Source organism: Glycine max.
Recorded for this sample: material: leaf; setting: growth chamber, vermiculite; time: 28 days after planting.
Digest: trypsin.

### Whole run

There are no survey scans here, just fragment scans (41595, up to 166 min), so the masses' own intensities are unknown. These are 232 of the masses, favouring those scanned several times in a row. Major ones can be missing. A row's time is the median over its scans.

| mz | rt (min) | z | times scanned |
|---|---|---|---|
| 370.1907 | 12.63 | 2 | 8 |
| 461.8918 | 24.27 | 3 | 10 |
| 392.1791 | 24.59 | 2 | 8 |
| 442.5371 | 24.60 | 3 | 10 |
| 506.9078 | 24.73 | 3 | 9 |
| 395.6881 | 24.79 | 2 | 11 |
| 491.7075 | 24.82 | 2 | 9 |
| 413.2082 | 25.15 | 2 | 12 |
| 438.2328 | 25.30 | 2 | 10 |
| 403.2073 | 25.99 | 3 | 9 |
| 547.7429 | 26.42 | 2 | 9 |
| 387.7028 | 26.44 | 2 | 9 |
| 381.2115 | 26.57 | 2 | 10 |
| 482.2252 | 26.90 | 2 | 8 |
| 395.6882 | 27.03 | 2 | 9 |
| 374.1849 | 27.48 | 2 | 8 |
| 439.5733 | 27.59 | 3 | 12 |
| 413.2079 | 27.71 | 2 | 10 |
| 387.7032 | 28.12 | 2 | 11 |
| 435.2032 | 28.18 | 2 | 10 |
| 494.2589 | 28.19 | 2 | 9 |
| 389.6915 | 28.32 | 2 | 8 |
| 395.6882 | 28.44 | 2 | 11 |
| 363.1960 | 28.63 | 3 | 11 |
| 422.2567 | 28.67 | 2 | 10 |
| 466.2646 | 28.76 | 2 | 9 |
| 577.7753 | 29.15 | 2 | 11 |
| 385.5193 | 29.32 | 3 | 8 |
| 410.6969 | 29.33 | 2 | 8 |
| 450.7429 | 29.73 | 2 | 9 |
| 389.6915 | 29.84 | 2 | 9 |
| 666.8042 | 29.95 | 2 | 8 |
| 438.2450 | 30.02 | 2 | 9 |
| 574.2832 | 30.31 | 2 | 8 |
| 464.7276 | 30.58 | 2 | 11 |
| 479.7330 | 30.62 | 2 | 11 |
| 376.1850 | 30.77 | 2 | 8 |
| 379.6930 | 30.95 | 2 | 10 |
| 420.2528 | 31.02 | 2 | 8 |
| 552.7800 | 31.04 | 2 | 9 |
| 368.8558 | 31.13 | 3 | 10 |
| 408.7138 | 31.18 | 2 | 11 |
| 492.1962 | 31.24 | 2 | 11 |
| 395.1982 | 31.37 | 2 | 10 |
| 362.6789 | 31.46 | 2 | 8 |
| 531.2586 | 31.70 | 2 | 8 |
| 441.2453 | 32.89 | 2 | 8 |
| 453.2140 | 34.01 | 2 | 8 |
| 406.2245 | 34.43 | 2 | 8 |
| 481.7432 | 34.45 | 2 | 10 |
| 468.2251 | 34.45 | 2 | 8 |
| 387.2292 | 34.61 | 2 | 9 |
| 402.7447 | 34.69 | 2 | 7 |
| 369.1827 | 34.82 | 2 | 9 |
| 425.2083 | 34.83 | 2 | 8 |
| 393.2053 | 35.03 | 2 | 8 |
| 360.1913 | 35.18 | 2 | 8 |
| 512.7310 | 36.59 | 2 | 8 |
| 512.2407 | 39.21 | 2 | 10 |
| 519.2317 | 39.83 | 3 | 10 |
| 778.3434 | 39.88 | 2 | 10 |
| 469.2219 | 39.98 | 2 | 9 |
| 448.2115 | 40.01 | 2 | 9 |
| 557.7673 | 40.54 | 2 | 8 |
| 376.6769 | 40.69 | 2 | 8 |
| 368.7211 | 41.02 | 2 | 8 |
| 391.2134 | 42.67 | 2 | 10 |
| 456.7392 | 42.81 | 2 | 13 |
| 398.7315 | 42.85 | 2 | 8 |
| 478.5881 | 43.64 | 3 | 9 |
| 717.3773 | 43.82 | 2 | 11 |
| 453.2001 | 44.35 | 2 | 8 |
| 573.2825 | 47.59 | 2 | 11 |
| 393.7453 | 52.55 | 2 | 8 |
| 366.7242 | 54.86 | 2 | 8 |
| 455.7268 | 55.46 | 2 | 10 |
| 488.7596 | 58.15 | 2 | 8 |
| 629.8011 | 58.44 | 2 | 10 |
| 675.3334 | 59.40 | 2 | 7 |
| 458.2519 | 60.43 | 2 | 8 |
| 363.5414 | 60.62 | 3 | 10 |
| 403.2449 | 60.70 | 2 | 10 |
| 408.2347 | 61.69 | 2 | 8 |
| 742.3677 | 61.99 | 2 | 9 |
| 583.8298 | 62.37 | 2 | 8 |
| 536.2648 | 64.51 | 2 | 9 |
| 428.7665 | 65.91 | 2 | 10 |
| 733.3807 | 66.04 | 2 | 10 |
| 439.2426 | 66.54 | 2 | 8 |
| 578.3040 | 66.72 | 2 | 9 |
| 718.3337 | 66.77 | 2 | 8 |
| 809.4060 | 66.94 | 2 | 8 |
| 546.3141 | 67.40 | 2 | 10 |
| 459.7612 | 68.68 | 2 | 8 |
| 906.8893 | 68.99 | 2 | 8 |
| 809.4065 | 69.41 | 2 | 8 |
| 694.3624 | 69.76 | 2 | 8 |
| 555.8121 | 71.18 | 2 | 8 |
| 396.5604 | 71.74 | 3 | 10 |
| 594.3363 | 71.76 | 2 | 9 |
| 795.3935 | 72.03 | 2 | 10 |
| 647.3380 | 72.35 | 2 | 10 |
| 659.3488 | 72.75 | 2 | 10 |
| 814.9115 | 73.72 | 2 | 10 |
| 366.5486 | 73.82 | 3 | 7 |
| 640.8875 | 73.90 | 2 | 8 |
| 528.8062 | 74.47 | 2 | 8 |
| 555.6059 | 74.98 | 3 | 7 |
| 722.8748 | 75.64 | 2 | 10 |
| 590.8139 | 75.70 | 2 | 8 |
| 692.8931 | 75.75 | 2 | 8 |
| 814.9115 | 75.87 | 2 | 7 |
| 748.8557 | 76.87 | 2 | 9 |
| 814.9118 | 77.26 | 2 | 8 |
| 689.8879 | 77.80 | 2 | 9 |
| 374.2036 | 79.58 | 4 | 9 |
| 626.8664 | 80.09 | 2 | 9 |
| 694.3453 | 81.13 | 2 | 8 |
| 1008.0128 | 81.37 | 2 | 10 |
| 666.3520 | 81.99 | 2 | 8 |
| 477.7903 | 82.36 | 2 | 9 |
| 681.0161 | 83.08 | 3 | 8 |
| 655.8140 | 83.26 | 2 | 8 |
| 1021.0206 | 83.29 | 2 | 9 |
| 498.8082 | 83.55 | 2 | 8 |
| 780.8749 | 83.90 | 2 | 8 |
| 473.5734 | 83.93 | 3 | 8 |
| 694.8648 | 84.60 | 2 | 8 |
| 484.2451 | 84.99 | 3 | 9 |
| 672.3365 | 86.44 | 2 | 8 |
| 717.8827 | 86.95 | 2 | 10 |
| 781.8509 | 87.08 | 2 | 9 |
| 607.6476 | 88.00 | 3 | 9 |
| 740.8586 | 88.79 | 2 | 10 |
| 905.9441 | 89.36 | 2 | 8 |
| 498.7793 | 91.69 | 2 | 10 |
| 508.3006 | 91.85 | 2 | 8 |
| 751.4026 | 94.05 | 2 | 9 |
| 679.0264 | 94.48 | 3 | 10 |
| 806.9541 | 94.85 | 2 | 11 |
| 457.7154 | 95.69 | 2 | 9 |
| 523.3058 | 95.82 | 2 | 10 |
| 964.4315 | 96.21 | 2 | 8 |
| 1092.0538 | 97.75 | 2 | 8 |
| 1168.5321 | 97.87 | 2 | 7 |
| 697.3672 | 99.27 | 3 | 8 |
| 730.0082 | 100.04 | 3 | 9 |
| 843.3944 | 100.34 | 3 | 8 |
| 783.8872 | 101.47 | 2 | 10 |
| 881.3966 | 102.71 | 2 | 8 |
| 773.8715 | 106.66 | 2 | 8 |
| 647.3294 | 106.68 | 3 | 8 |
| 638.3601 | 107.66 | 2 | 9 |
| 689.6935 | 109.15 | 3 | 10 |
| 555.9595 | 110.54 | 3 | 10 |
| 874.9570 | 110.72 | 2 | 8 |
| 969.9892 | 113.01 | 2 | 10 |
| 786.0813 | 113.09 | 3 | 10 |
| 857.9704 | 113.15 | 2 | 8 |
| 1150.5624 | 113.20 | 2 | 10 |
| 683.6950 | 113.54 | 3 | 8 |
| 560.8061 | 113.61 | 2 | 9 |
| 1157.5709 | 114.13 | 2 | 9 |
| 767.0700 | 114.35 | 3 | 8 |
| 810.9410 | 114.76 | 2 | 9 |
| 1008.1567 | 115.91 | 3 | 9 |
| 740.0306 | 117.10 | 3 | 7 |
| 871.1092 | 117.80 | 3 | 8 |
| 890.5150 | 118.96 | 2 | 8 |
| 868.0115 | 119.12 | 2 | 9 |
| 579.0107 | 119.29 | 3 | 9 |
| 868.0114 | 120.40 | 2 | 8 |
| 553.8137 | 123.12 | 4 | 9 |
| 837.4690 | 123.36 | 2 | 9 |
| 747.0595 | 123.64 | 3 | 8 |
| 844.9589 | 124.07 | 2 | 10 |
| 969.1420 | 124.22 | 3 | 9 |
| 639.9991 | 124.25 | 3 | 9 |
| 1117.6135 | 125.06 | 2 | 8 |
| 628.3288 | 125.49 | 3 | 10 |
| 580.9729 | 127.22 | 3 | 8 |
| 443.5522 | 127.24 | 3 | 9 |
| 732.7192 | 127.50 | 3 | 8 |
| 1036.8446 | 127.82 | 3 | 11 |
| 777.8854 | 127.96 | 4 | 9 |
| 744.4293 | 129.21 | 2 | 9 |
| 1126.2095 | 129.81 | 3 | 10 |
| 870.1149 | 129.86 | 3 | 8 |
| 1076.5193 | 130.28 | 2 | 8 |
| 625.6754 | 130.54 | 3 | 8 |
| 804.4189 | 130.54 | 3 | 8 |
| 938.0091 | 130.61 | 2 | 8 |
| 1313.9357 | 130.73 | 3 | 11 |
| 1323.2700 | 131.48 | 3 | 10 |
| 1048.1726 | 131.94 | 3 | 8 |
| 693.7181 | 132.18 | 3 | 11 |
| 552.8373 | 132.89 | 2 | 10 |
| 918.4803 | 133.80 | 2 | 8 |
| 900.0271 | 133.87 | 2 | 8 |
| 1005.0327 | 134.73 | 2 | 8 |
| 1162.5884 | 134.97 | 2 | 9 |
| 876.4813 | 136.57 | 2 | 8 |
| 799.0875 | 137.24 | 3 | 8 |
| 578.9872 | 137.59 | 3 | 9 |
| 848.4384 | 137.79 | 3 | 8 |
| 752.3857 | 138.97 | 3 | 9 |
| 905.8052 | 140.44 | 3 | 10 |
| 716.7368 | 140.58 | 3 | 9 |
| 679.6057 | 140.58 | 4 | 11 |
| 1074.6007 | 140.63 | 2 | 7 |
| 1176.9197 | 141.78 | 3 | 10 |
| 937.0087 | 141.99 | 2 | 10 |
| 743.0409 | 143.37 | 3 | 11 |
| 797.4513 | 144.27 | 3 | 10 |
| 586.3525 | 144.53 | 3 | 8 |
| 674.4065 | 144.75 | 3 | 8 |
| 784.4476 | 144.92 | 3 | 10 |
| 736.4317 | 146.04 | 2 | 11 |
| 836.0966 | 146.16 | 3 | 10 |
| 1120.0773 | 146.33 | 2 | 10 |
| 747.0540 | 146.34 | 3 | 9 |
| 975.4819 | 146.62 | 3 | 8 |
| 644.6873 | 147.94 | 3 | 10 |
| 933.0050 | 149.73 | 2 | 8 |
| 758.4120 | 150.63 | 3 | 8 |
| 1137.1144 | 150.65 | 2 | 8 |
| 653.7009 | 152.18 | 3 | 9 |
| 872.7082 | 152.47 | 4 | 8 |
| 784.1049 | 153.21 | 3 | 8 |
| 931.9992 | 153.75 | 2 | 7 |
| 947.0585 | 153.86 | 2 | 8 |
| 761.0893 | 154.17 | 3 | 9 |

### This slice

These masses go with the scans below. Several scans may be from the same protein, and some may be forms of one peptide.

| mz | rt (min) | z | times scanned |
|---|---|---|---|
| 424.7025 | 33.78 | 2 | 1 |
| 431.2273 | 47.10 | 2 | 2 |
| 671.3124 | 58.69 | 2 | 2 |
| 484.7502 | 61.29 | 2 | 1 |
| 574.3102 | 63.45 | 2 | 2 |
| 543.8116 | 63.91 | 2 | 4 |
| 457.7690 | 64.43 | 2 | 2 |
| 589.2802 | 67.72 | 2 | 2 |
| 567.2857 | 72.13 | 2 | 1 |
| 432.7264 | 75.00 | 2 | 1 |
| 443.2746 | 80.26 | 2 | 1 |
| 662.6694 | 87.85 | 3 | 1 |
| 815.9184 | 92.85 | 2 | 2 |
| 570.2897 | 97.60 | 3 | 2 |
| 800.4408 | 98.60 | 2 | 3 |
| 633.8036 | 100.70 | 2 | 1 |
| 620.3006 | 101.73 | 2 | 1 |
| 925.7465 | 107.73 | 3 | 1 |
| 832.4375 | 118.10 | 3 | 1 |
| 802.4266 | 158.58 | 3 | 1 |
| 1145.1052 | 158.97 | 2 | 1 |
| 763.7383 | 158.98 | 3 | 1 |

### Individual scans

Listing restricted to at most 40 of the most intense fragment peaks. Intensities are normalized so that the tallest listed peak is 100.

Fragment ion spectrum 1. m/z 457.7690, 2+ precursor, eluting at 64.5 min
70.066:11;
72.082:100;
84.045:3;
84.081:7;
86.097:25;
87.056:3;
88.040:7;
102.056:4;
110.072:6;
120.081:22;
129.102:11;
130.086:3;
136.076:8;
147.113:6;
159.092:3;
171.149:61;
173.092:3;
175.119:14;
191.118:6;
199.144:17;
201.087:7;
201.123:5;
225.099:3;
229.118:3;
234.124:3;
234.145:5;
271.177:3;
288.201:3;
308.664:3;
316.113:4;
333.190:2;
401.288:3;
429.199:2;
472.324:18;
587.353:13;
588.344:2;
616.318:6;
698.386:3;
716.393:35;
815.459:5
Peak annotations: 175.119 is y1 +R, 288.201 is y2 +I, 401.288 is y3 +L, 472.324 is y4 +A, 587.353 is y5 +D, 716.393 is y6 +E, 815.459 is y7 +V, 199.144 is b2 +VV, 271.177 is y2-NH3, 698.386 is y6-H2O, 171.149 is a2, 201.123 is int(VE-CO), 229.118 is int(VE), 316.113 is int(EDA), 429.199 is int(EDAL), 72.082 is imm(V), 84.045 is imm(E-H2O), 86.097 is imm(L/I), 88.040 is imm(D), 102.056 is imm(E)
Peptide candidates: {"VVEDALIR": "very strong"}
Source protein: 4-hydroxy-3-methylbut-2-enyl diphosphate reductase (LOC100805941, I1LJH2)

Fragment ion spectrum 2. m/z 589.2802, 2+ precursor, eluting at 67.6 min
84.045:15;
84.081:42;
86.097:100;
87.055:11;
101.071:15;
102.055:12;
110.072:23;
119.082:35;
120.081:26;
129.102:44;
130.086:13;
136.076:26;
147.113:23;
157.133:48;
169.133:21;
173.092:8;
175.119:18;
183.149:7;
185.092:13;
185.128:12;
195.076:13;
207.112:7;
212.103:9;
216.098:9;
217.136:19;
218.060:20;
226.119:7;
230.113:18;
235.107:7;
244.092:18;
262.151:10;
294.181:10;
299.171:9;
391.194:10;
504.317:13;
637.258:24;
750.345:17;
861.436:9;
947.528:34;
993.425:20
Peak annotations: 175.119 is y1 +R, 262.151 is y2 +S, 391.194 is y3 +E, 637.258 is y5 +MD, 750.345 is y6 +L, 993.425 is y8 +NE, 185.128 is b2 +AI, 299.171 is b3 +N, 157.133 is a2, 84.045 is imm(E-H2O), 86.097 is imm(L/I), 87.055 is imm(N), 102.055 is imm(E)
Peptide candidates: {"AINELMDESR": "very strong"}
Source protein: Glycosyltransferase (LOC100790358, I1L932)

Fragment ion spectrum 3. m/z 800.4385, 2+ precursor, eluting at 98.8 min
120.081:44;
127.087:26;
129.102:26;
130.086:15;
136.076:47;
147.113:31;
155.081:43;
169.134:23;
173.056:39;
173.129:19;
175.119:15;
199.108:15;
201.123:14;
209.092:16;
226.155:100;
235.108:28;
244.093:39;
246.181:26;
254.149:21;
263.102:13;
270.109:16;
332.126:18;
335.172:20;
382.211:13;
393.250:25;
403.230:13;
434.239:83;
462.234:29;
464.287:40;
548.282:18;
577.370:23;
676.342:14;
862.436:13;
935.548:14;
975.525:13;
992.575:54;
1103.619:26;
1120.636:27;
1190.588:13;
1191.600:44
Peak annotations: 147.113 is y1 +K, 246.181 is y2 +V, 393.250 is y3 +F, 464.287 is y4 +A, 577.370 is y5 +I, 935.548 is y9, 992.575 is y10 +G, 1120.636 is y11 +Q, 129.102 is y1-H2O, 130.086 is y1-NH3, 1103.619 is y11-NH3, 209.092 is b2-H2O, 462.234 is b5-H2O, 199.108 is a2, 254.149 is int(GPV), 382.211 is int(GPVQ), 120.081 is imm(F)
Peptide candidates: {"EPGPVQGGTTVIAFVK": "very strong"}
Source protein: lactoylglutathione lyase (GLYI-7, I1KNE1)
Probable second peptide in the scan: DFSASDLSVQPEFR (2+), giving 175.119 is y1, 263.102 is b2, 548.282 is y4, 676.342 is y5, 862.436 is y7, 975.525 is y8

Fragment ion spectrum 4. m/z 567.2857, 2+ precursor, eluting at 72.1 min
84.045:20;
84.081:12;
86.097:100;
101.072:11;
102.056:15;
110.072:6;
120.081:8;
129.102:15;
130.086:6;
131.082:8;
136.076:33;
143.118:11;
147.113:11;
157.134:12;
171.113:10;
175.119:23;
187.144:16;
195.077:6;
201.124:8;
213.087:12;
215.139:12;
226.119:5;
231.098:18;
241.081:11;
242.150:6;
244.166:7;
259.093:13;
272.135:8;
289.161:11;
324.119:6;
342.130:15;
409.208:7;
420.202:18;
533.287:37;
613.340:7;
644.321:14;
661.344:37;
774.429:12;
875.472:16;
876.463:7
Peak annotations: 175.119 is y1 +R, 289.161 is y2 +N, 420.202 is y3 +M, 533.287 is y4 +L, 661.344 is y5 +Q, 774.429 is y6 +L, 875.472 is y7 +T, 259.093 is b2 +EE, 272.135 is y2-NH3, 644.321 is y5-NH3, 241.081 is b2-H2O, 342.130 is b3-H2O, 102.056 is a1, 231.098 is a2, 187.144 is int(TL-CO), 215.139 is int(TL), 242.150 is int(LQ), 84.045 is imm(E-H2O), 86.097 is imm(L/I), 101.072 is imm(Q)
Peptide candidates: {"EETLQLMNR": "very strong"}
Source protein: 4-hydroxy-3-methylbut-2-enyl diphosphate reductase (LOC100805941, I1LJH2)

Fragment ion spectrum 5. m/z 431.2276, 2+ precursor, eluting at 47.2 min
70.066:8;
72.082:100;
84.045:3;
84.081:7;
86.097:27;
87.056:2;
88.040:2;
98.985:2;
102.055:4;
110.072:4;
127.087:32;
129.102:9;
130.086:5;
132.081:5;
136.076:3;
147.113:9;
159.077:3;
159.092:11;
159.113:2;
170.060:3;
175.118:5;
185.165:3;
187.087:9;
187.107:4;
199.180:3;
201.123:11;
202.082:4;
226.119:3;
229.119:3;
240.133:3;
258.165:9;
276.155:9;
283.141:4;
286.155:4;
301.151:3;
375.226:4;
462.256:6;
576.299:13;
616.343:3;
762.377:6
Peak annotations: 147.113 is y1 +K, 276.155 is y2 +E, 375.226 is y3 +V, 462.256 is y4 +S, 576.299 is y5 +N, 762.377 is y6 +W, 286.155 is b2 +VW, 129.102 is y1-H2O, 130.086 is y1-NH3, 159.113 is int(SV-CO), 187.107 is int(SV), 201.123 is int(VE-CO), 202.082 is int(NS), 229.119 is int(VE), 283.141 is int(NSV-H2O), 301.151 is int(NSV), 72.082 is imm(V), 84.045 is imm(E-H2O), 84.081 is imm(K-NH3), 87.056 is imm(N), 102.055 is imm(E), 159.092 is imm(W)
Peptide candidates: {"VWNSVEK": "very strong"}
Source protein: 4-hydroxy-3-methylbut-2-enyl diphosphate reductase (LOC100805941, I1LJH2)

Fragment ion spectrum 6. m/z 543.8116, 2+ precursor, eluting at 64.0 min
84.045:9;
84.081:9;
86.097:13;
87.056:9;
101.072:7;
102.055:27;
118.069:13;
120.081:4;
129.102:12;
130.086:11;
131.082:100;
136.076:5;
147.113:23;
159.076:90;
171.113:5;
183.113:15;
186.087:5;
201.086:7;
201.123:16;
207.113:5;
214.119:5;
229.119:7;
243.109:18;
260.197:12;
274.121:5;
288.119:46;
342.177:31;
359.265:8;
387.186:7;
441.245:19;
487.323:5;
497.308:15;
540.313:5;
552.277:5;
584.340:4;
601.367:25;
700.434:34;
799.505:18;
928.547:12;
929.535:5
Peak annotations: 147.113 is y1 +K, 260.197 is y2 +I, 359.265 is y3 +V, 487.323 is y4 +Q, 601.367 is y5 +N, 700.434 is y6 +V, 799.505 is y7 +V, 928.547 is y8 +E, 159.076 is b2 +SA, 288.119 is b3 +E, 387.186 is b4 +V, 129.102 is y1-H2O, 130.086 is y1-NH3, 584.340 is y5-NH3, 131.082 is a2, 201.086 is int(AE), 201.123 is int(EV-CO), 214.119 is int(VN), 229.119 is int(EV), 243.109 is int(NQ), 342.177 is int(VNQ), 441.245 is int(VVNQ), 84.045 is imm(E-H2O), 84.081 is imm(K-NH3), 86.097 is imm(L/I), 87.056 is imm(N), 101.072 is imm(Q), 102.055 is imm(E)
Peptide candidates: {"SAEVVNQVIK": "very strong"}
Source protein: lactoylglutathione lyase (GLYI-7, I1KNE1)

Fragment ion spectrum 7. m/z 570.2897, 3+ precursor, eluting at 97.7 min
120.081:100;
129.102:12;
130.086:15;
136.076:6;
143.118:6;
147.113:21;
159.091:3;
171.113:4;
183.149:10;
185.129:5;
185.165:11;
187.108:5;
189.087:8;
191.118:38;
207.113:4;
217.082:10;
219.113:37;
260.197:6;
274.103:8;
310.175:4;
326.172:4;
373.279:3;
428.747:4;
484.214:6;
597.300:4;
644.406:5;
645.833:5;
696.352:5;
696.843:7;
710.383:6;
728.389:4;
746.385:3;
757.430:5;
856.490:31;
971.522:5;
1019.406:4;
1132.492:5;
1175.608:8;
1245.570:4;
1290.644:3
Peak annotations: 147.113 is y1 +K, 260.197 is y2 +I, 373.279 is y3 +L, 644.406 is y5 +RD, 856.490 is y7 +PD, 428.747 is y7^2, 971.522 is y8 +D, 1175.608 is y10 +GF, 696.352 is y12^2 +SE, 219.113 is b2 +FA, 129.102 is y1-H2O, 130.086 is y1-NH3, 191.118 is a2, 143.118 is int(AV-CO), 171.113 is int(AV), 187.108 is int(VS), 189.087 is int(SE-CO), 217.082 is int(SE), 274.103 is int(SEG), 484.214 is int(DPDR), 597.300 is int(PDRDL), 710.383 is int(PDRDLI), 120.081 is imm(F)
Peptide candidates: {"FAVSEGFDPDRDLIK": "very strong"}
Source protein: 4-hydroxy-3-methylbut-2-enyl diphosphate reductase (LOC100805941, I1LJH2)

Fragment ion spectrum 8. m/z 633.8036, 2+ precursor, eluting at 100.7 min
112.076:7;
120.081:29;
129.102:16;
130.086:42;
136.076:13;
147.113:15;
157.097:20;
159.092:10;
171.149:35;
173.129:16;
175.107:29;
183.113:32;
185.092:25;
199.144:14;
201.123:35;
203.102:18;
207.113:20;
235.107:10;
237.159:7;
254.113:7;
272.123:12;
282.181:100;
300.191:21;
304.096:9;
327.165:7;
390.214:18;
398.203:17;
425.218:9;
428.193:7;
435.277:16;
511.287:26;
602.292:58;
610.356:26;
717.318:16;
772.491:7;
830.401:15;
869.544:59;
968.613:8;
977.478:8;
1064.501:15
Peak annotations: 147.113 is y1 +K, 390.214 is y3 +GW, 602.292 is y5 +PD, 717.318 is y6 +D, 830.401 is y7 +L, 977.478 is y8 +F, 1064.501 is y9 +S, 203.102 is b2 +TT, 129.102 is y1-H2O, 130.086 is y1-NH3, 185.092 is b2-H2O, 272.123 is b3-H2O, 175.107 is a2, 120.081 is imm(F), 159.092 is imm(W)
Peptide candidates: {"TTSFLDPDGWK": "very strong"}
Source protein: lactoylglutathione lyase (GLYI-7, I1KNE1)
Probable second peptide in the scan: VTVVPSAAALVIK (2+), giving 201.123 is b2, 300.191 is b3, 772.491 is y8, 869.544 is y9, 968.613 is y10

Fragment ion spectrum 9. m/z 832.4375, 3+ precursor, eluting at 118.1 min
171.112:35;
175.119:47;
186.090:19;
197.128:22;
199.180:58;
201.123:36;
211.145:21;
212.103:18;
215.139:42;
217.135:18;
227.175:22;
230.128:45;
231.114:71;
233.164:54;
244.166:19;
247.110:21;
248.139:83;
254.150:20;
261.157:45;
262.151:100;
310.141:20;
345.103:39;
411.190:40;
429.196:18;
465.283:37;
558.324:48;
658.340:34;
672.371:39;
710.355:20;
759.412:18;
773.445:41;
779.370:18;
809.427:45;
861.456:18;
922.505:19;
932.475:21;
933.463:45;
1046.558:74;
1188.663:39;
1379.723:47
Peak annotations: 261.157 is y2 +NK, 558.324 is y5 +PTV, 672.371 is y6 +N, 809.427 is y7 +H, 922.505 is y8 +I, 1379.723 is y12, 248.139 is a2, 429.196 is int(PTET)
Peptide candidates: {"QFPTETIWITNEIIHNPTVNK": "weak", "QFPTETIWLTNEIIHNPTVNK": "weak"}
Source protein: 4-hydroxy-3-methylbut-2-enyl diphosphate reductase (LOC100805941, I1LJH2)

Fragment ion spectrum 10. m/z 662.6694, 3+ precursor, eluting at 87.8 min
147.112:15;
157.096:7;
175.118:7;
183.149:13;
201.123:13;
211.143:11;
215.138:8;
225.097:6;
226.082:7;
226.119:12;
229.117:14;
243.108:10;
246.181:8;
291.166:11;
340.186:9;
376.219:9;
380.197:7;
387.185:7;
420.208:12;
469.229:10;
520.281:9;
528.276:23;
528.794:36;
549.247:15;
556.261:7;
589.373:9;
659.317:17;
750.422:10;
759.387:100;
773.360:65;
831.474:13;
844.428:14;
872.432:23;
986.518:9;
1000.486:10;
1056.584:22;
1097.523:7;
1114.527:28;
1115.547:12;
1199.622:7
Peak annotations: 147.112 is y1 +K, 291.166 is y3 +SG, 420.208 is y4 +E, 549.247 is y5 +E, 759.387 is y7 +PL, 380.197 is y7^2, 986.518 is y9 +NI, 528.276 is b4, 659.317 is b5 +M, 773.360 is b6 +N, 387.185 is b6^2, 872.432 is b7 +V, 1000.486 is b8 +Q, 1114.527 is b9 +N, 844.428 is a7, 183.149 is int(IP-CO), 211.143 is int(IP), 243.108 is int(QN), 340.186 is int(PLE), 469.229 is int(PLEE), 556.261 is int(PLEES)
Peptide candidates: {"RLEEMNVQNIPLEESGK": "very strong"}
Source protein: 4-hydroxy-3-methylbut-2-enyl diphosphate reductase (LOC100805941, I1LJH2)

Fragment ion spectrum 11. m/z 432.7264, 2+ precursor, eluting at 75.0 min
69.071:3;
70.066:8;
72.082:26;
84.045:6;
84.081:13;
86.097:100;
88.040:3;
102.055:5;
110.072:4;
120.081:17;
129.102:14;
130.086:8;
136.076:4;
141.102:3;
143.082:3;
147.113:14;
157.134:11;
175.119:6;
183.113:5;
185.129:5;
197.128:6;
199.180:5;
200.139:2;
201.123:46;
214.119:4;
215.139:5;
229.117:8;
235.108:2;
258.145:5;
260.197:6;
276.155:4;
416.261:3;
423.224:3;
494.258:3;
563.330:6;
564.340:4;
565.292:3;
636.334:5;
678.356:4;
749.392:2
Peak annotations: 147.113 is y1 +K, 276.155 is y2 +E, 423.224 is y3 +F, 494.258 is y4 +A, 565.292 is y5 +A, 636.334 is y6 +A, 229.117 is b2 +DL, 129.102 is y1-H2O, 130.086 is y1-NH3, 258.145 is y2-H2O, 88.040 is a1, 201.123 is a2, 143.082 is int(AA), 157.134 is int(LA-CO), 185.129 is int(LA), 214.119 is int(AAA), 84.045 is imm(E-H2O), 84.081 is imm(K-NH3), 86.097 is imm(L/I), 102.055 is imm(E), 120.081 is imm(F)
Peptide candidates: {"DLAAAFEK": "very strong"}
Source protein: Enoyl reductase (ER) domain-containing protein (LOC100797559, I1JEV3)

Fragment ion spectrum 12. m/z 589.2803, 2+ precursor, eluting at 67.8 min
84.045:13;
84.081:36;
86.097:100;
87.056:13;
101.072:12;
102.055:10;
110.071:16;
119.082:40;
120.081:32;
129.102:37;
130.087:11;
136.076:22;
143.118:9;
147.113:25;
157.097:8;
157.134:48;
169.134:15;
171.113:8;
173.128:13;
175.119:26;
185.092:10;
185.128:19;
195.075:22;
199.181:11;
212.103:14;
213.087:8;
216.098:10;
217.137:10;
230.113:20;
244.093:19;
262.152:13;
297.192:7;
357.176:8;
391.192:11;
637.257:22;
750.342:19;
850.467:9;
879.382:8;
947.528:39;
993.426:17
Same precursor as scan 2 and at about the same time. Shared peaks include scan 2's b2, y1, y2, y3, y5, y6 and y8.
Peak annotations: 175.119 is y1 +R, 262.152 is y2 +S, 391.192 is y3 +E, 637.257 is y5 +MD, 750.342 is y6 +L, 879.382 is y7 +E, 993.426 is y8 +N, 185.128 is b2 +AI, 157.134 is a2, 357.176 is int(INE), 84.045 is imm(E-H2O), 86.097 is imm(L/I), 87.056 is imm(N), 102.055 is imm(E)
Peptide candidates: {"AINELMDESR": "very strong"}
Source protein: Glycosyltransferase (LOC100790358, I1L932)

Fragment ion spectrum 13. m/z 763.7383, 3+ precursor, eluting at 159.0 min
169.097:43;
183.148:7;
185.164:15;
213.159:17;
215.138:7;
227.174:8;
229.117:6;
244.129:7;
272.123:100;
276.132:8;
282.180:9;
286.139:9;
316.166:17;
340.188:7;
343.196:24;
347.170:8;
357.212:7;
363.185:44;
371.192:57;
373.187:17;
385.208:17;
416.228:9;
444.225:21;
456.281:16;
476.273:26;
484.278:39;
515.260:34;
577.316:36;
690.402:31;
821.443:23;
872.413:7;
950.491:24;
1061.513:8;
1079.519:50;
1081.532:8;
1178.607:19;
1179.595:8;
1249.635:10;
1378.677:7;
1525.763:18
Peak annotations: 363.185 is y3 +SEK, 476.273 is y4 +L, 577.316 is y5 +T, 690.402 is y6 +L, 821.443 is y7 +M, 950.491 is y8 +E, 1079.519 is y9 +E, 1178.607 is y10 +V, 1249.635 is y11 +A, 272.123 is b3 +GDV, 371.192 is b4 +V, 484.278 is b5 +I, 1061.513 is y9-H2O, 244.129 is a3, 343.196 is a4, 456.281 is a5, 169.097 is int(PA), 185.164 is int(VI-CO), 213.159 is int(VI), 215.138 is int(LT), 227.174 is int(IL), 229.117 is int(VE), 276.132 is int(AFG), 282.180 is int(LPA), 316.166 is int(PAF), 347.170 is int(AFGA), 373.187 is int(PAFG), 444.225 is int(PAFGA), 515.260 is int(PAFGAA)
Peptide candidates: {"GDVVILPAFGAAVEEMLTLSEK": "very strong"}
Source protein: 4-hydroxy-3-methylbut-2-enyl diphosphate reductase (LOC100805941, I1LJH2)

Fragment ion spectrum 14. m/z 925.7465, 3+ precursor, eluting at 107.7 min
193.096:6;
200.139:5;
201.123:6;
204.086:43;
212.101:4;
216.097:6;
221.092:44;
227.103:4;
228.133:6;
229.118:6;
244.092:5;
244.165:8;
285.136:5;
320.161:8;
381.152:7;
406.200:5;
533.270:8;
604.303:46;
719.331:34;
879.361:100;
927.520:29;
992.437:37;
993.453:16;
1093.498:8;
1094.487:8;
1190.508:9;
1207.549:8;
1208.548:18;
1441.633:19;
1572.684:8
Peak annotations: 533.270 is y4, 604.303 is y5 +A, 719.331 is y6 +D, 879.361 is y7 +C[+57.0215], 992.437 is y8 +I, 1093.498 is y9 +T, 1207.549 is y10 +N, 1441.633 is y12 +SF, 1572.684 is y13 +M, 221.092 is b2 +YG, 320.161 is b3 +V, 1190.508 is y10-NH3, 193.096 is a2, 200.139 is int(NI-CO), 201.123 is int(VE-CO), 216.097 is int(NT), 228.133 is int(NI), 229.118 is int(VE), 244.092 is int(EN), 285.136 is int(HF), 381.152 is int(NEH)
Peptide candidates: {"YGVENINEHFMSFNTIC[+57.0215]DATQER": "very strong"}
Source protein: 4-hydroxy-3-methylbut-2-enyl diphosphate reductase (LOC100805941, I1LJH2)

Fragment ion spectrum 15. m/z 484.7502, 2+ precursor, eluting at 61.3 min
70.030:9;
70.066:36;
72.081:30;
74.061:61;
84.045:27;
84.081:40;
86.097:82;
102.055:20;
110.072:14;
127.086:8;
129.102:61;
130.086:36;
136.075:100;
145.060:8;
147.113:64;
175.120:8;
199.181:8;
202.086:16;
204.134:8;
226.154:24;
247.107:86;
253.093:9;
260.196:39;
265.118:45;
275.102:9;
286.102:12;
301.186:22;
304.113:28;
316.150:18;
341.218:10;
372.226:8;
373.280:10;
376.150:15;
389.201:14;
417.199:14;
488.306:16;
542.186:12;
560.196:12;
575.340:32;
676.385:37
Peak annotations: 147.113 is y1 +K, 260.196 is y2 +I, 373.280 is y3 +I, 488.306 is y4 +D, 575.340 is y5 +S, 676.385 is y6 +T, 129.102 is y1-H2O, 130.086 is y1-NH3, 275.102 is b2-H2O, 376.150 is b3-H2O, 102.055 is a1, 265.118 is a2, 286.102 is int(TSD-H2O), 304.113 is int(TSD), 316.150 is int(SDI), 417.199 is int(TSDI), 74.061 is imm(T), 84.045 is imm(E-H2O), 84.081 is imm(K-NH3), 86.097 is imm(L/I), 136.075 is imm(Y)
Peptide candidates: {"EYTSDIIK": "very strong"}
Source protein: 4-hydroxy-3-methylbut-2-enyl diphosphate reductase (LOC100805941, I1LJH2)

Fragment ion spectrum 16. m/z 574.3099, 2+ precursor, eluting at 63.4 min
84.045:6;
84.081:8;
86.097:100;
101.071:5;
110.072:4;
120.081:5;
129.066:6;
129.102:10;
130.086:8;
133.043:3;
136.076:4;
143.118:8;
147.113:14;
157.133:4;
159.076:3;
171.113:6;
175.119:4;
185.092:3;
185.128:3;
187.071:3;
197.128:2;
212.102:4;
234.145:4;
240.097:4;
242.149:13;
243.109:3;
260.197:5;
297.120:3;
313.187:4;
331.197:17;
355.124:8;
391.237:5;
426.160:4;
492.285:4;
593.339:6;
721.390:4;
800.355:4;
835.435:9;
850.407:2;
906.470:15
Peak annotations: 147.113 is y1 +K, 260.197 is y2 +L, 391.237 is y3 +M, 492.285 is y4 +T, 721.390 is y6 +QT, 835.435 is y7 +N, 906.470 is y8 +A, 129.066 is b2 +AG, 242.149 is b3 +I, 313.187 is b4 +A, 129.102 is y1-H2O, 130.086 is y1-NH3, 101.071 is a2, 143.118 is int(GI-CO), 157.133 is int(IA-CO), 171.113 is int(GI), 185.128 is int(IA), 243.109 is int(NQ), 84.045 is imm(Q-NH3), 84.081 is imm(K-NH3), 86.097 is imm(L/I)
Peptide candidates: {"AGIANQTTMLK": "very strong"}
Source protein: 4-hydroxy-3-methylbut-2-enyl diphosphate reductase (LOC100805941, I1LJH2)

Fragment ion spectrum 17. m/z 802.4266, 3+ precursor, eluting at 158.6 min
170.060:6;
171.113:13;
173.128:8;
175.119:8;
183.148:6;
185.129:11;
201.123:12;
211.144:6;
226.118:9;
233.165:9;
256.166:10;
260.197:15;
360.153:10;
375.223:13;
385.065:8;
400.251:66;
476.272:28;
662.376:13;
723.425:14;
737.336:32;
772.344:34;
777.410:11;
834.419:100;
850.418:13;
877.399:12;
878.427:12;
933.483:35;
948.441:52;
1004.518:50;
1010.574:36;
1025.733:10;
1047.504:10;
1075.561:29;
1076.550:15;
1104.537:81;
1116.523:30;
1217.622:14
Peak annotations: 260.197 is y2 +LK, 375.223 is y3 +D, 476.272 is y4 +T, 662.376 is y6 +SV, 777.410 is y7 +D, 834.419 is y8 +G, 933.483 is y9 +V, 1004.518 is y10 +A, 1075.561 is y11 +A, 211.144 is b2 +LP, 877.399 is b8, 948.441 is b9 +A, 1047.504 is b10 +V, 1104.537 is b11 +G, 1217.622 is b12 +I, 183.148 is a2, 171.113 is int(AV), 173.128 is int(VT-CO), 185.129 is int(IA), 201.123 is int(VT), 256.166 is int(IAA), 360.153 is int(PFD)
Peptide candidates: {"LPFDAGFEAVGIIAAVGDSVTDLK": "very strong"}
Source protein: Enoyl reductase (ER) domain-containing protein (LOC100797559, I1JEV3)

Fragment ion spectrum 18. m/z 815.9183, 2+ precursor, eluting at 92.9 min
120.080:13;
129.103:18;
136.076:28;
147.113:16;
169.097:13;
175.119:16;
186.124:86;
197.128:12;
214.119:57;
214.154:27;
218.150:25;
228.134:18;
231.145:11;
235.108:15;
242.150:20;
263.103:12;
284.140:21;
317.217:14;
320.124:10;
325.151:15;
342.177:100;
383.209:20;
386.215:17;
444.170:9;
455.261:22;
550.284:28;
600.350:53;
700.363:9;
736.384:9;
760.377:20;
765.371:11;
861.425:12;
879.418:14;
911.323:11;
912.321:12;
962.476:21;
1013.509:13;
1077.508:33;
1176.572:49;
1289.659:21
Peak annotations: 147.113 is y1 +K, 218.150 is y2 +A, 317.217 is y3 +V, 600.350 is y5 +PW, 760.377 is y6 +C[+57.0215], 861.425 is y7 +T, 962.476 is y8 +T, 1077.508 is y9 +D, 1176.572 is y10 +V, 1289.659 is y11 +I, 214.119 is b2 +NV, 342.177 is b3 +Q, 455.261 is b4 +I, 129.103 is y1-H2O, 325.151 is b3-NH3, 186.124 is a2, 214.154 is int(QI-CO), 228.134 is int(VQ), 242.150 is int(QI), 284.140 is int(PW), 383.209 is int(PWV), 444.170 is int(C[+57.0215]PW)
Peptide candidates: {"NVQIVDTTC[+57.0215]PWVAK": "very strong"}
Source protein: 4-hydroxy-3-methylbut-2-enyl diphosphate reductase (LOC100805941, I1LJH2)

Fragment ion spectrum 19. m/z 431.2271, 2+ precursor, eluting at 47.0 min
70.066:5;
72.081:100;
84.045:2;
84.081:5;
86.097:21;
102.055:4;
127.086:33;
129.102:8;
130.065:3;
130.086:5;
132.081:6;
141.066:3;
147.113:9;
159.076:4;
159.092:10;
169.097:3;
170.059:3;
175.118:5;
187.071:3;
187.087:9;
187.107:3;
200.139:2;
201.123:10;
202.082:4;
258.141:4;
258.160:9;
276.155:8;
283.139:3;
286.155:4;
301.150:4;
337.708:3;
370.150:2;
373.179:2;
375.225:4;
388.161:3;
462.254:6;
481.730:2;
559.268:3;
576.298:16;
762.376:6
Same precursor as scan 5 and at about the same time. Shared peaks include that scan's b2, y1, y2, y3, y4, y5 and y6.
Peak annotations: 147.113 is y1 +K, 276.155 is y2 +E, 375.225 is y3 +V, 462.254 is y4 +S, 576.298 is y5 +N, 762.376 is y6 +W, 286.155 is b2 +VW, 129.102 is y1-H2O, 130.086 is y1-NH3, 258.141 is y2-H2O, 559.268 is y5-NH3, 373.179 is y6-NH3^2, 258.160 is a2, 169.097 is int(SV-H2O), 187.107 is int(SV), 202.082 is int(NS), 283.139 is int(NSV-H2O), 301.150 is int(NSV), 370.150 is int(WNS-H2O), 388.161 is int(WNS), 72.081 is imm(V), 84.045 is imm(E-H2O), 84.081 is imm(K-NH3), 102.055 is imm(E), 159.092 is imm(W)
Peptide candidates: {"VWNSVEK": "very strong"}
Source protein: 4-hydroxy-3-methylbut-2-enyl diphosphate reductase (LOC100805941, I1LJH2)

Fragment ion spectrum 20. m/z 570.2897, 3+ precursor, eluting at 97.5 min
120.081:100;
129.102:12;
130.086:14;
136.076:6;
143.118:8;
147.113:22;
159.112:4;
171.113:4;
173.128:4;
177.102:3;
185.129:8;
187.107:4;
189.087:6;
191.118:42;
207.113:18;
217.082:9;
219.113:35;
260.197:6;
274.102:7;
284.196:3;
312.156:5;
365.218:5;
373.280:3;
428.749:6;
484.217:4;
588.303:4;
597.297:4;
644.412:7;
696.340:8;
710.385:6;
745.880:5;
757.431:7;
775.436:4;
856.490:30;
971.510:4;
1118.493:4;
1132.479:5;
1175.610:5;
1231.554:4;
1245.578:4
The same precursor as scan 7 and at about the same time. Shared peaks include scan 7's y2, y3, y5, y7, y7^2, y8, y10 and y12^2.
Peak annotations: 147.113 is y1 +K, 260.197 is y2 +I, 373.280 is y3 +L, 644.412 is y5 +RD, 856.490 is y7 +PD, 428.749 is y7^2, 971.510 is y8 +D, 1175.610 is y10 +GF, 588.303 is y10^2, 696.340 is y12^2 +SE, 745.880 is y13^2 +V, 219.113 is b2 +FA, 129.102 is y1-H2O, 130.086 is y1-NH3, 191.118 is a2, 143.118 is int(AV-CO), 159.112 is int(VS-CO), 171.113 is int(AV), 187.107 is int(VS), 189.087 is int(SE-CO), 217.082 is int(SE), 274.102 is int(SEG), 484.217 is int(DPDR), 597.297 is int(PDRDL), 710.385 is int(PDRDLI), 120.081 is imm(F)
Peptide candidates: {"FAVSEGFDPDRDLIK": "very strong"}
Source protein: 4-hydroxy-3-methylbut-2-enyl diphosphate reductase (LOC100805941, I1LJH2)

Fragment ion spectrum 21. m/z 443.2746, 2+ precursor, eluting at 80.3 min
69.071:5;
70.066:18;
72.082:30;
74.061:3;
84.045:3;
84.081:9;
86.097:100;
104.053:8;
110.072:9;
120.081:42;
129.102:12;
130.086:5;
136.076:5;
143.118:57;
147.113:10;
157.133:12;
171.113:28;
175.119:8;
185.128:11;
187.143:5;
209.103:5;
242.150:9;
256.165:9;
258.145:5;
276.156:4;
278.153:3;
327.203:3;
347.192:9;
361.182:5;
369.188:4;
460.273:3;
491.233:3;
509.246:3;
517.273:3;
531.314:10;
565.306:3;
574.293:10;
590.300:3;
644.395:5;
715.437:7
Peak annotations: 147.113 is y1 +K, 276.156 is y2 +E, 347.192 is y3 +A, 460.273 is y4 +L, 531.314 is y5 +A, 644.395 is y6 +L, 715.437 is y7 +A, 171.113 is b2 +GL, 242.150 is b3 +A, 129.102 is y1-H2O, 130.086 is y1-NH3, 258.145 is y2-H2O, 143.118 is a2, 157.133 is int(LA-CO), 185.128 is int(LA), 256.165 is int(ALA), 84.045 is imm(E-H2O), 84.081 is imm(K-NH3), 86.097 is imm(L/I)
Peptide candidates: {"GLALALAEK": "very strong"}
Source protein: Enoyl reductase (ER) domain-containing protein (LOC100797559, I1JEV3)

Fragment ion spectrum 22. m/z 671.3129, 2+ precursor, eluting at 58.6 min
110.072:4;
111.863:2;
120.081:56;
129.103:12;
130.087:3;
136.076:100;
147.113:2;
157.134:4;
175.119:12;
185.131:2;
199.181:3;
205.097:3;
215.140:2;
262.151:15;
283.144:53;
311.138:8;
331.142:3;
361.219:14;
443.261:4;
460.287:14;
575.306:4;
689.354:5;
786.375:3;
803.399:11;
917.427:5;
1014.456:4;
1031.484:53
Peak annotations: 175.119 is y1 +R, 262.151 is y2 +S, 361.219 is y3 +V, 460.287 is y4 +V, 689.354 is y6 +ND, 803.399 is y7 +N, 1031.484 is y10 +GGN, 311.138 is b2 +YF, 443.261 is y4-NH3, 786.375 is y7-NH3, 1014.456 is y10-NH3, 283.144 is a2, 205.097 is int(FG), 120.081 is imm(F), 136.076 is imm(Y)
Peptide candidates: {"YFGGNNNDVVSR": "very strong"}
Source protein: Enoyl reductase (ER) domain-containing protein (LOC100797559, I1JEV3)

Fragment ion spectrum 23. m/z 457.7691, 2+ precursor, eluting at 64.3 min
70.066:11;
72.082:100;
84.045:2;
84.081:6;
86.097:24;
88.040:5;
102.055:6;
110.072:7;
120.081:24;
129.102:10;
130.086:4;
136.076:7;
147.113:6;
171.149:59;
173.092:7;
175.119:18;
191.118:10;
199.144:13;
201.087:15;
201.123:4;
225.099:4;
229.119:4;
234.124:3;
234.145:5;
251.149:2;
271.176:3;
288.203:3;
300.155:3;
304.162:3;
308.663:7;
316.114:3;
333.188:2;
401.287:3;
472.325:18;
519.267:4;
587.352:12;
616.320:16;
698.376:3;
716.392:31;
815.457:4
The same precursor as scan 1 and at about the same time. Recurring here: that scan's b2, y1, y2, y3, y4, y5, y6 and y7.
Peak annotations: 175.119 is y1 +R, 288.203 is y2 +I, 401.287 is y3 +L, 472.325 is y4 +A, 587.352 is y5 +D, 716.392 is y6 +E, 815.457 is y7 +V, 199.144 is b2 +VV, 271.176 is y2-NH3, 171.149 is a2, 201.123 is int(VE-CO), 229.119 is int(VE), 300.155 is int(DAL), 316.114 is int(EDA), 72.082 is imm(V), 84.045 is imm(E-H2O), 86.097 is imm(L/I), 88.040 is imm(D), 102.055 is imm(E)
Peptide candidates: {"VVEDALIR": "very strong"}
Source protein: 4-hydroxy-3-methylbut-2-enyl diphosphate reductase (LOC100805941, I1LJH2)

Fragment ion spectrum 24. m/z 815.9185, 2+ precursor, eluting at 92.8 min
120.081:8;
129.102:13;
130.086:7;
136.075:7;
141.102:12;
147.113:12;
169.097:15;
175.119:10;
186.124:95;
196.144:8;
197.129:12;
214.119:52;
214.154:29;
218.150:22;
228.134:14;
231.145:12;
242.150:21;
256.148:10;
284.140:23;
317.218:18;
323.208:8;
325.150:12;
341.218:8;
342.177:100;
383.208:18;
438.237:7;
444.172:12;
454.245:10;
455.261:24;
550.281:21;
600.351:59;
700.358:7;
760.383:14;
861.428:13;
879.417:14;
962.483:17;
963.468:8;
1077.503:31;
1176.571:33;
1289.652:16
The same precursor as scan 18 and at about the same time. The peaks in common include that scan's y3, y5, y6, y7, y8, y9, y10 and y11.
Peak annotations: 147.113 is y1 +K, 218.150 is y2 +A, 317.218 is y3 +V, 600.351 is y5 +PW, 760.383 is y6 +C[+57.0215], 861.428 is y7 +T, 962.483 is y8 +T, 1077.503 is y9 +D, 1176.571 is y10 +V, 1289.652 is y11 +I, 214.119 is b2 +NV, 342.177 is b3 +Q, 455.261 is b4 +I, 129.102 is y1-H2O, 130.086 is y1-NH3, 700.358 is y12-H2O^2, 325.150 is b3-NH3, 438.237 is b4-NH3, 186.124 is a2, 214.154 is int(QI-CO), 228.134 is int(VQ), 242.150 is int(QI), 284.140 is int(PW), 341.218 is int(VQI), 383.208 is int(PWV), 444.172 is int(C[+57.0215]PW), 454.245 is int(PWVA)
Peptide candidates: {"NVQIVDTTC[+57.0215]PWVAK": "very strong"}
Source protein: 4-hydroxy-3-methylbut-2-enyl diphosphate reductase (LOC100805941, I1LJH2)

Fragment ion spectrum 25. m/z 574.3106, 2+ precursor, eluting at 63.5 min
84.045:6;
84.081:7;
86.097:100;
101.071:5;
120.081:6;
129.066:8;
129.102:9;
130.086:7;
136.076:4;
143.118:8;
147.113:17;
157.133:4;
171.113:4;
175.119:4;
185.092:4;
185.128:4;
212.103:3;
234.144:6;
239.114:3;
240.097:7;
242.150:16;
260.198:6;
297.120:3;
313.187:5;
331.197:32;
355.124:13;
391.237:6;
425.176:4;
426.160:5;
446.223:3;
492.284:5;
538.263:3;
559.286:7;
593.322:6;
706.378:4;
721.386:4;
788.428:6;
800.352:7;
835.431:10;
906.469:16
The same precursor as scan 16 and at about the same time. The peaks in common include scan 16's b4, y1, y2, y3, y4, y6, y7 and y8.
Peak annotations: 147.113 is y1 +K, 260.198 is y2 +L, 391.237 is y3 +M, 492.284 is y4 +T, 721.386 is y6 +QT, 835.431 is y7 +N, 906.469 is y8 +A, 129.066 is b2 +AG, 242.150 is b3 +I, 313.187 is b4 +A, 129.102 is y1-H2O, 130.086 is y1-NH3, 538.263 is b6-NH3, 101.071 is a2, 143.118 is int(GI-CO), 157.133 is int(IA-CO), 171.113 is int(GI), 185.128 is int(IA), 84.045 is imm(Q-NH3), 84.081 is imm(K-NH3), 86.097 is imm(L/I)
Peptide candidates: {"AGIANQTTMLK": "very strong"}
Source protein: 4-hydroxy-3-methylbut-2-enyl diphosphate reductase (LOC100805941, I1LJH2)

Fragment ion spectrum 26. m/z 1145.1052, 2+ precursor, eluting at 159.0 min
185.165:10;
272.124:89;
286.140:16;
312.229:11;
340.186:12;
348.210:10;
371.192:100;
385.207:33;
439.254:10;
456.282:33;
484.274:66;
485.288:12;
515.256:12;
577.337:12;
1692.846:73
Same neutral mass as scan 13, in a different charge state and at about the same time. Recurring here: that scan's b3, b4 and b5.
Peak annotations: 1692.846 is y16, 272.124 is b3 +GDV, 371.192 is b4 +V, 484.274 is b5 +I, 456.282 is a5, 312.229 is int(VVI)
Peptide candidates: {"GDVVILPAFGAAVEEMLTLSEK": "weak"}
Source protein: 4-hydroxy-3-methylbut-2-enyl diphosphate reductase (LOC100805941, I1LJH2), if the peptide is right

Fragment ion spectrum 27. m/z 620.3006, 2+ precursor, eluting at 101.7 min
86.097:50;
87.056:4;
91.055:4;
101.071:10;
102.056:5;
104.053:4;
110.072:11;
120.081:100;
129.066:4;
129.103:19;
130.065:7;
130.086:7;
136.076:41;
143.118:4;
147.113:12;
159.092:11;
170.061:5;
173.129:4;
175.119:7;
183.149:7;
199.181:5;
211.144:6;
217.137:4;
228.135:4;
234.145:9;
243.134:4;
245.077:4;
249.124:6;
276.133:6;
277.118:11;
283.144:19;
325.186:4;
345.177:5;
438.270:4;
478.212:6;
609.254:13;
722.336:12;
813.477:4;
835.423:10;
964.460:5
Peak annotations: 147.113 is y1 +K, 234.145 is y2 +S, 478.212 is y4 +DE, 609.254 is y5 +M, 722.336 is y6 +I, 835.423 is y7 +L, 964.460 is y8 +E, 129.066 is b2 +GA, 276.133 is b3 +F, 129.103 is y1-H2O, 130.086 is y1-NH3, 345.177 is y3-H2O, 101.071 is a2, 243.134 is int(EL), 245.077 is int(DE), 249.124 is int(FE-CO), 277.118 is int(FE), 86.097 is imm(L/I), 102.056 is imm(E), 104.053 is imm(M), 120.081 is imm(F)
Peptide candidates: {"GAFELIMDESK": "very strong"}
Source protein: Enoyl reductase (ER) domain-containing protein (LOC100797559, I1JEV3)

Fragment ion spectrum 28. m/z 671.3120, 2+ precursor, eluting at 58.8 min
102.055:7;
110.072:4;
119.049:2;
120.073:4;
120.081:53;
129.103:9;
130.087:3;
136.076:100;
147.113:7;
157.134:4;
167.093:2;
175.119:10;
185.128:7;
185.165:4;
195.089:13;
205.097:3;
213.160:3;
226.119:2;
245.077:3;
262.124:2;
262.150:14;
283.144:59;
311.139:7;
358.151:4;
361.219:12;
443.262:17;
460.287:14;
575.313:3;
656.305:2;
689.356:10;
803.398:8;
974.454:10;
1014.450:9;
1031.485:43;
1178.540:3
Same precursor as scan 22 and at about the same time. Recurring here: scan 22's b2, y1, y2, y3, y4, y6, y7 and y10.
Peak annotations: 175.119 is y1 +R, 262.150 is y2 +S, 361.219 is y3 +V, 460.287 is y4 +V, 575.313 is y5 +D, 689.356 is y6 +N, 803.398 is y7 +N, 974.454 is y9 +GN, 1031.485 is y10 +G, 1178.540 is y11 +F, 311.139 is b2 +YF, 443.262 is y4-NH3, 1014.450 is y10-NH3, 283.144 is a2, 205.097 is int(FG), 120.081 is imm(F), 136.076 is imm(Y)
Peptide candidates: {"YFGGNNNDVVSR": "very strong"}
Source protein: Enoyl reductase (ER) domain-containing protein (LOC100797559, I1JEV3)

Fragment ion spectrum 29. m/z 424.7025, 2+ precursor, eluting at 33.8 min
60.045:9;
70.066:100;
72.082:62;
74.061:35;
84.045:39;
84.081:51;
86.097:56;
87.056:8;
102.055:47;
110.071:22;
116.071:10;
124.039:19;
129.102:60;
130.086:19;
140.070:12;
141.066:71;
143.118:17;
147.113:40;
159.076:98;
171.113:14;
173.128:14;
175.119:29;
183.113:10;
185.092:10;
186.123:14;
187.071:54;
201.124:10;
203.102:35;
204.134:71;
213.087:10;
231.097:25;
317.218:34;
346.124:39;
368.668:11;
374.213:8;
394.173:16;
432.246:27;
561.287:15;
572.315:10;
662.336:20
Peak annotations: 147.113 is y1 +K, 204.134 is y2 +G, 317.218 is y3 +I, 432.246 is y4 +D, 561.287 is y5 +E, 662.336 is y6 +T, 187.071 is b2 +GE, 129.102 is y1-H2O, 130.086 is y1-NH3, 186.123 is y2-H2O, 159.076 is a2, 346.124 is int(TED), 74.061 is imm(T), 84.045 is imm(E-H2O), 84.081 is imm(K-NH3), 86.097 is imm(L/I), 102.055 is imm(E)
Peptide candidates: {"GETEDIGK": "very strong"}
Source protein: 4-hydroxy-3-methylbut-2-enyl diphosphate reductase (LOC100805941, I1LJH2)

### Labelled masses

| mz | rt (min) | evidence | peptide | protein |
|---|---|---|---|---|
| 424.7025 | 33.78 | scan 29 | GETEDIGK | 4-hydroxy-3-methylbut-2-enyl diphosphate reductase (I1LJH2) |
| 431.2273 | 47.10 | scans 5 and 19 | VWNSVEK | 4-hydroxy-3-methylbut-2-enyl diphosphate reductase (I1LJH2) |
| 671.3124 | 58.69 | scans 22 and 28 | YFGGNNNDVVSR | Enoyl reductase (ER) domain-containing protein (I1JEV3) |
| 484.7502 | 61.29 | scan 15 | EYTSDIIK | 4-hydroxy-3-methylbut-2-enyl diphosphate reductase (I1LJH2) |
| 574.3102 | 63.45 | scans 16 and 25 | AGIANQTTMLK | 4-hydroxy-3-methylbut-2-enyl diphosphate reductase (I1LJH2) |
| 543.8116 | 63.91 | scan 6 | SAEVVNQVIK | GLYI-7 |
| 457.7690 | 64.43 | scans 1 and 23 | VVEDALIR | 4-hydroxy-3-methylbut-2-enyl diphosphate reductase (I1LJH2) |
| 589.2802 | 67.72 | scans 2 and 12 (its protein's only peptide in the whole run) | AINELMDESR | Glycosyltransferase (I1L932) (rests on one peptide) |
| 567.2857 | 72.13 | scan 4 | EETLQLMNR | 4-hydroxy-3-methylbut-2-enyl diphosphate reductase (I1LJH2) |
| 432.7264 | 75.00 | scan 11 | DLAAAFEK | Enoyl reductase (ER) domain-containing protein (I1JEV3) |
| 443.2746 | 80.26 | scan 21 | GLALALAEK | Enoyl reductase (ER) domain-containing protein (I1JEV3) |
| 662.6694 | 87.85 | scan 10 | RLEEMNVQNIPLEESGK | 4-hydroxy-3-methylbut-2-enyl diphosphate reductase (I1LJH2) |
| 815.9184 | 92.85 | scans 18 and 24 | NVQIVDTTC[+57.0215]PWVAK | 4-hydroxy-3-methylbut-2-enyl diphosphate reductase (I1LJH2) |
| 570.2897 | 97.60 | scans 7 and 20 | FAVSEGFDPDRDLIK | 4-hydroxy-3-methylbut-2-enyl diphosphate reductase (I1LJH2) |
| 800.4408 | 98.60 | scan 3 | EPGPVQGGTTVIAFVK | GLYI-7 |
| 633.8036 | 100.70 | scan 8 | TTSFLDPDGWK | GLYI-7 |
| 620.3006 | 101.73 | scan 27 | GAFELIMDESK | Enoyl reductase (ER) domain-containing protein (I1JEV3) |
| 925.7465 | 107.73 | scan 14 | YGVENINEHFMSFNTIC[+57.0215]DATQER | 4-hydroxy-3-methylbut-2-enyl diphosphate reductase (I1LJH2) |
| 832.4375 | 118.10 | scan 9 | QFPTETIWITNEIIHNPTVNK (I or L uncertain) | 4-hydroxy-3-methylbut-2-enyl diphosphate reductase (I1LJH2) |
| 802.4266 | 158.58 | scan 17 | LPFDAGFEAVGIIAAVGDSVTDLK | Enoyl reductase (ER) domain-containing protein (I1JEV3) |
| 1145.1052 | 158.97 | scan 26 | GDVVILPAFGAAVEEMLTLSEK (uncertain) | 4-hydroxy-3-methylbut-2-enyl diphosphate reductase (I1LJH2), if the peptide is right |
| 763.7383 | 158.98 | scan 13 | GDVVILPAFGAAVEEMLTLSEK | 4-hydroxy-3-methylbut-2-enyl diphosphate reductase (I1LJH2) |

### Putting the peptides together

- Scans 1, 4, 5, 7, 9, 10, 13, 14, 15, 16, 18, 19, 20, 23, 24, 25 and 29: 12 peptides of 4-hydroxy-3-methylbut-2-enyl diphosphate reductase (LOC100805941, I1LJH2). These scans cover residues 77-93, 134-171, 179-221, 287-320, 330-352 and 442-449 of its 462 residues. Scan 26 may belong here too.
- Scans 3, 6 and 8: 3 peptides of lactoylglutathione lyase (GLYI-7, I1KNE1). These scans cover residues 111-126, 227-236 and 256-266 of its 280 residues.
- Scans 11, 17, 21, 22, 27 and 28: 5 peptides of Enoyl reductase (ER) domain-containing protein (LOC100797559, I1JEV3). These scans cover residues 21-29, 78-85, 228-238 and 340-375 of its 633 residues.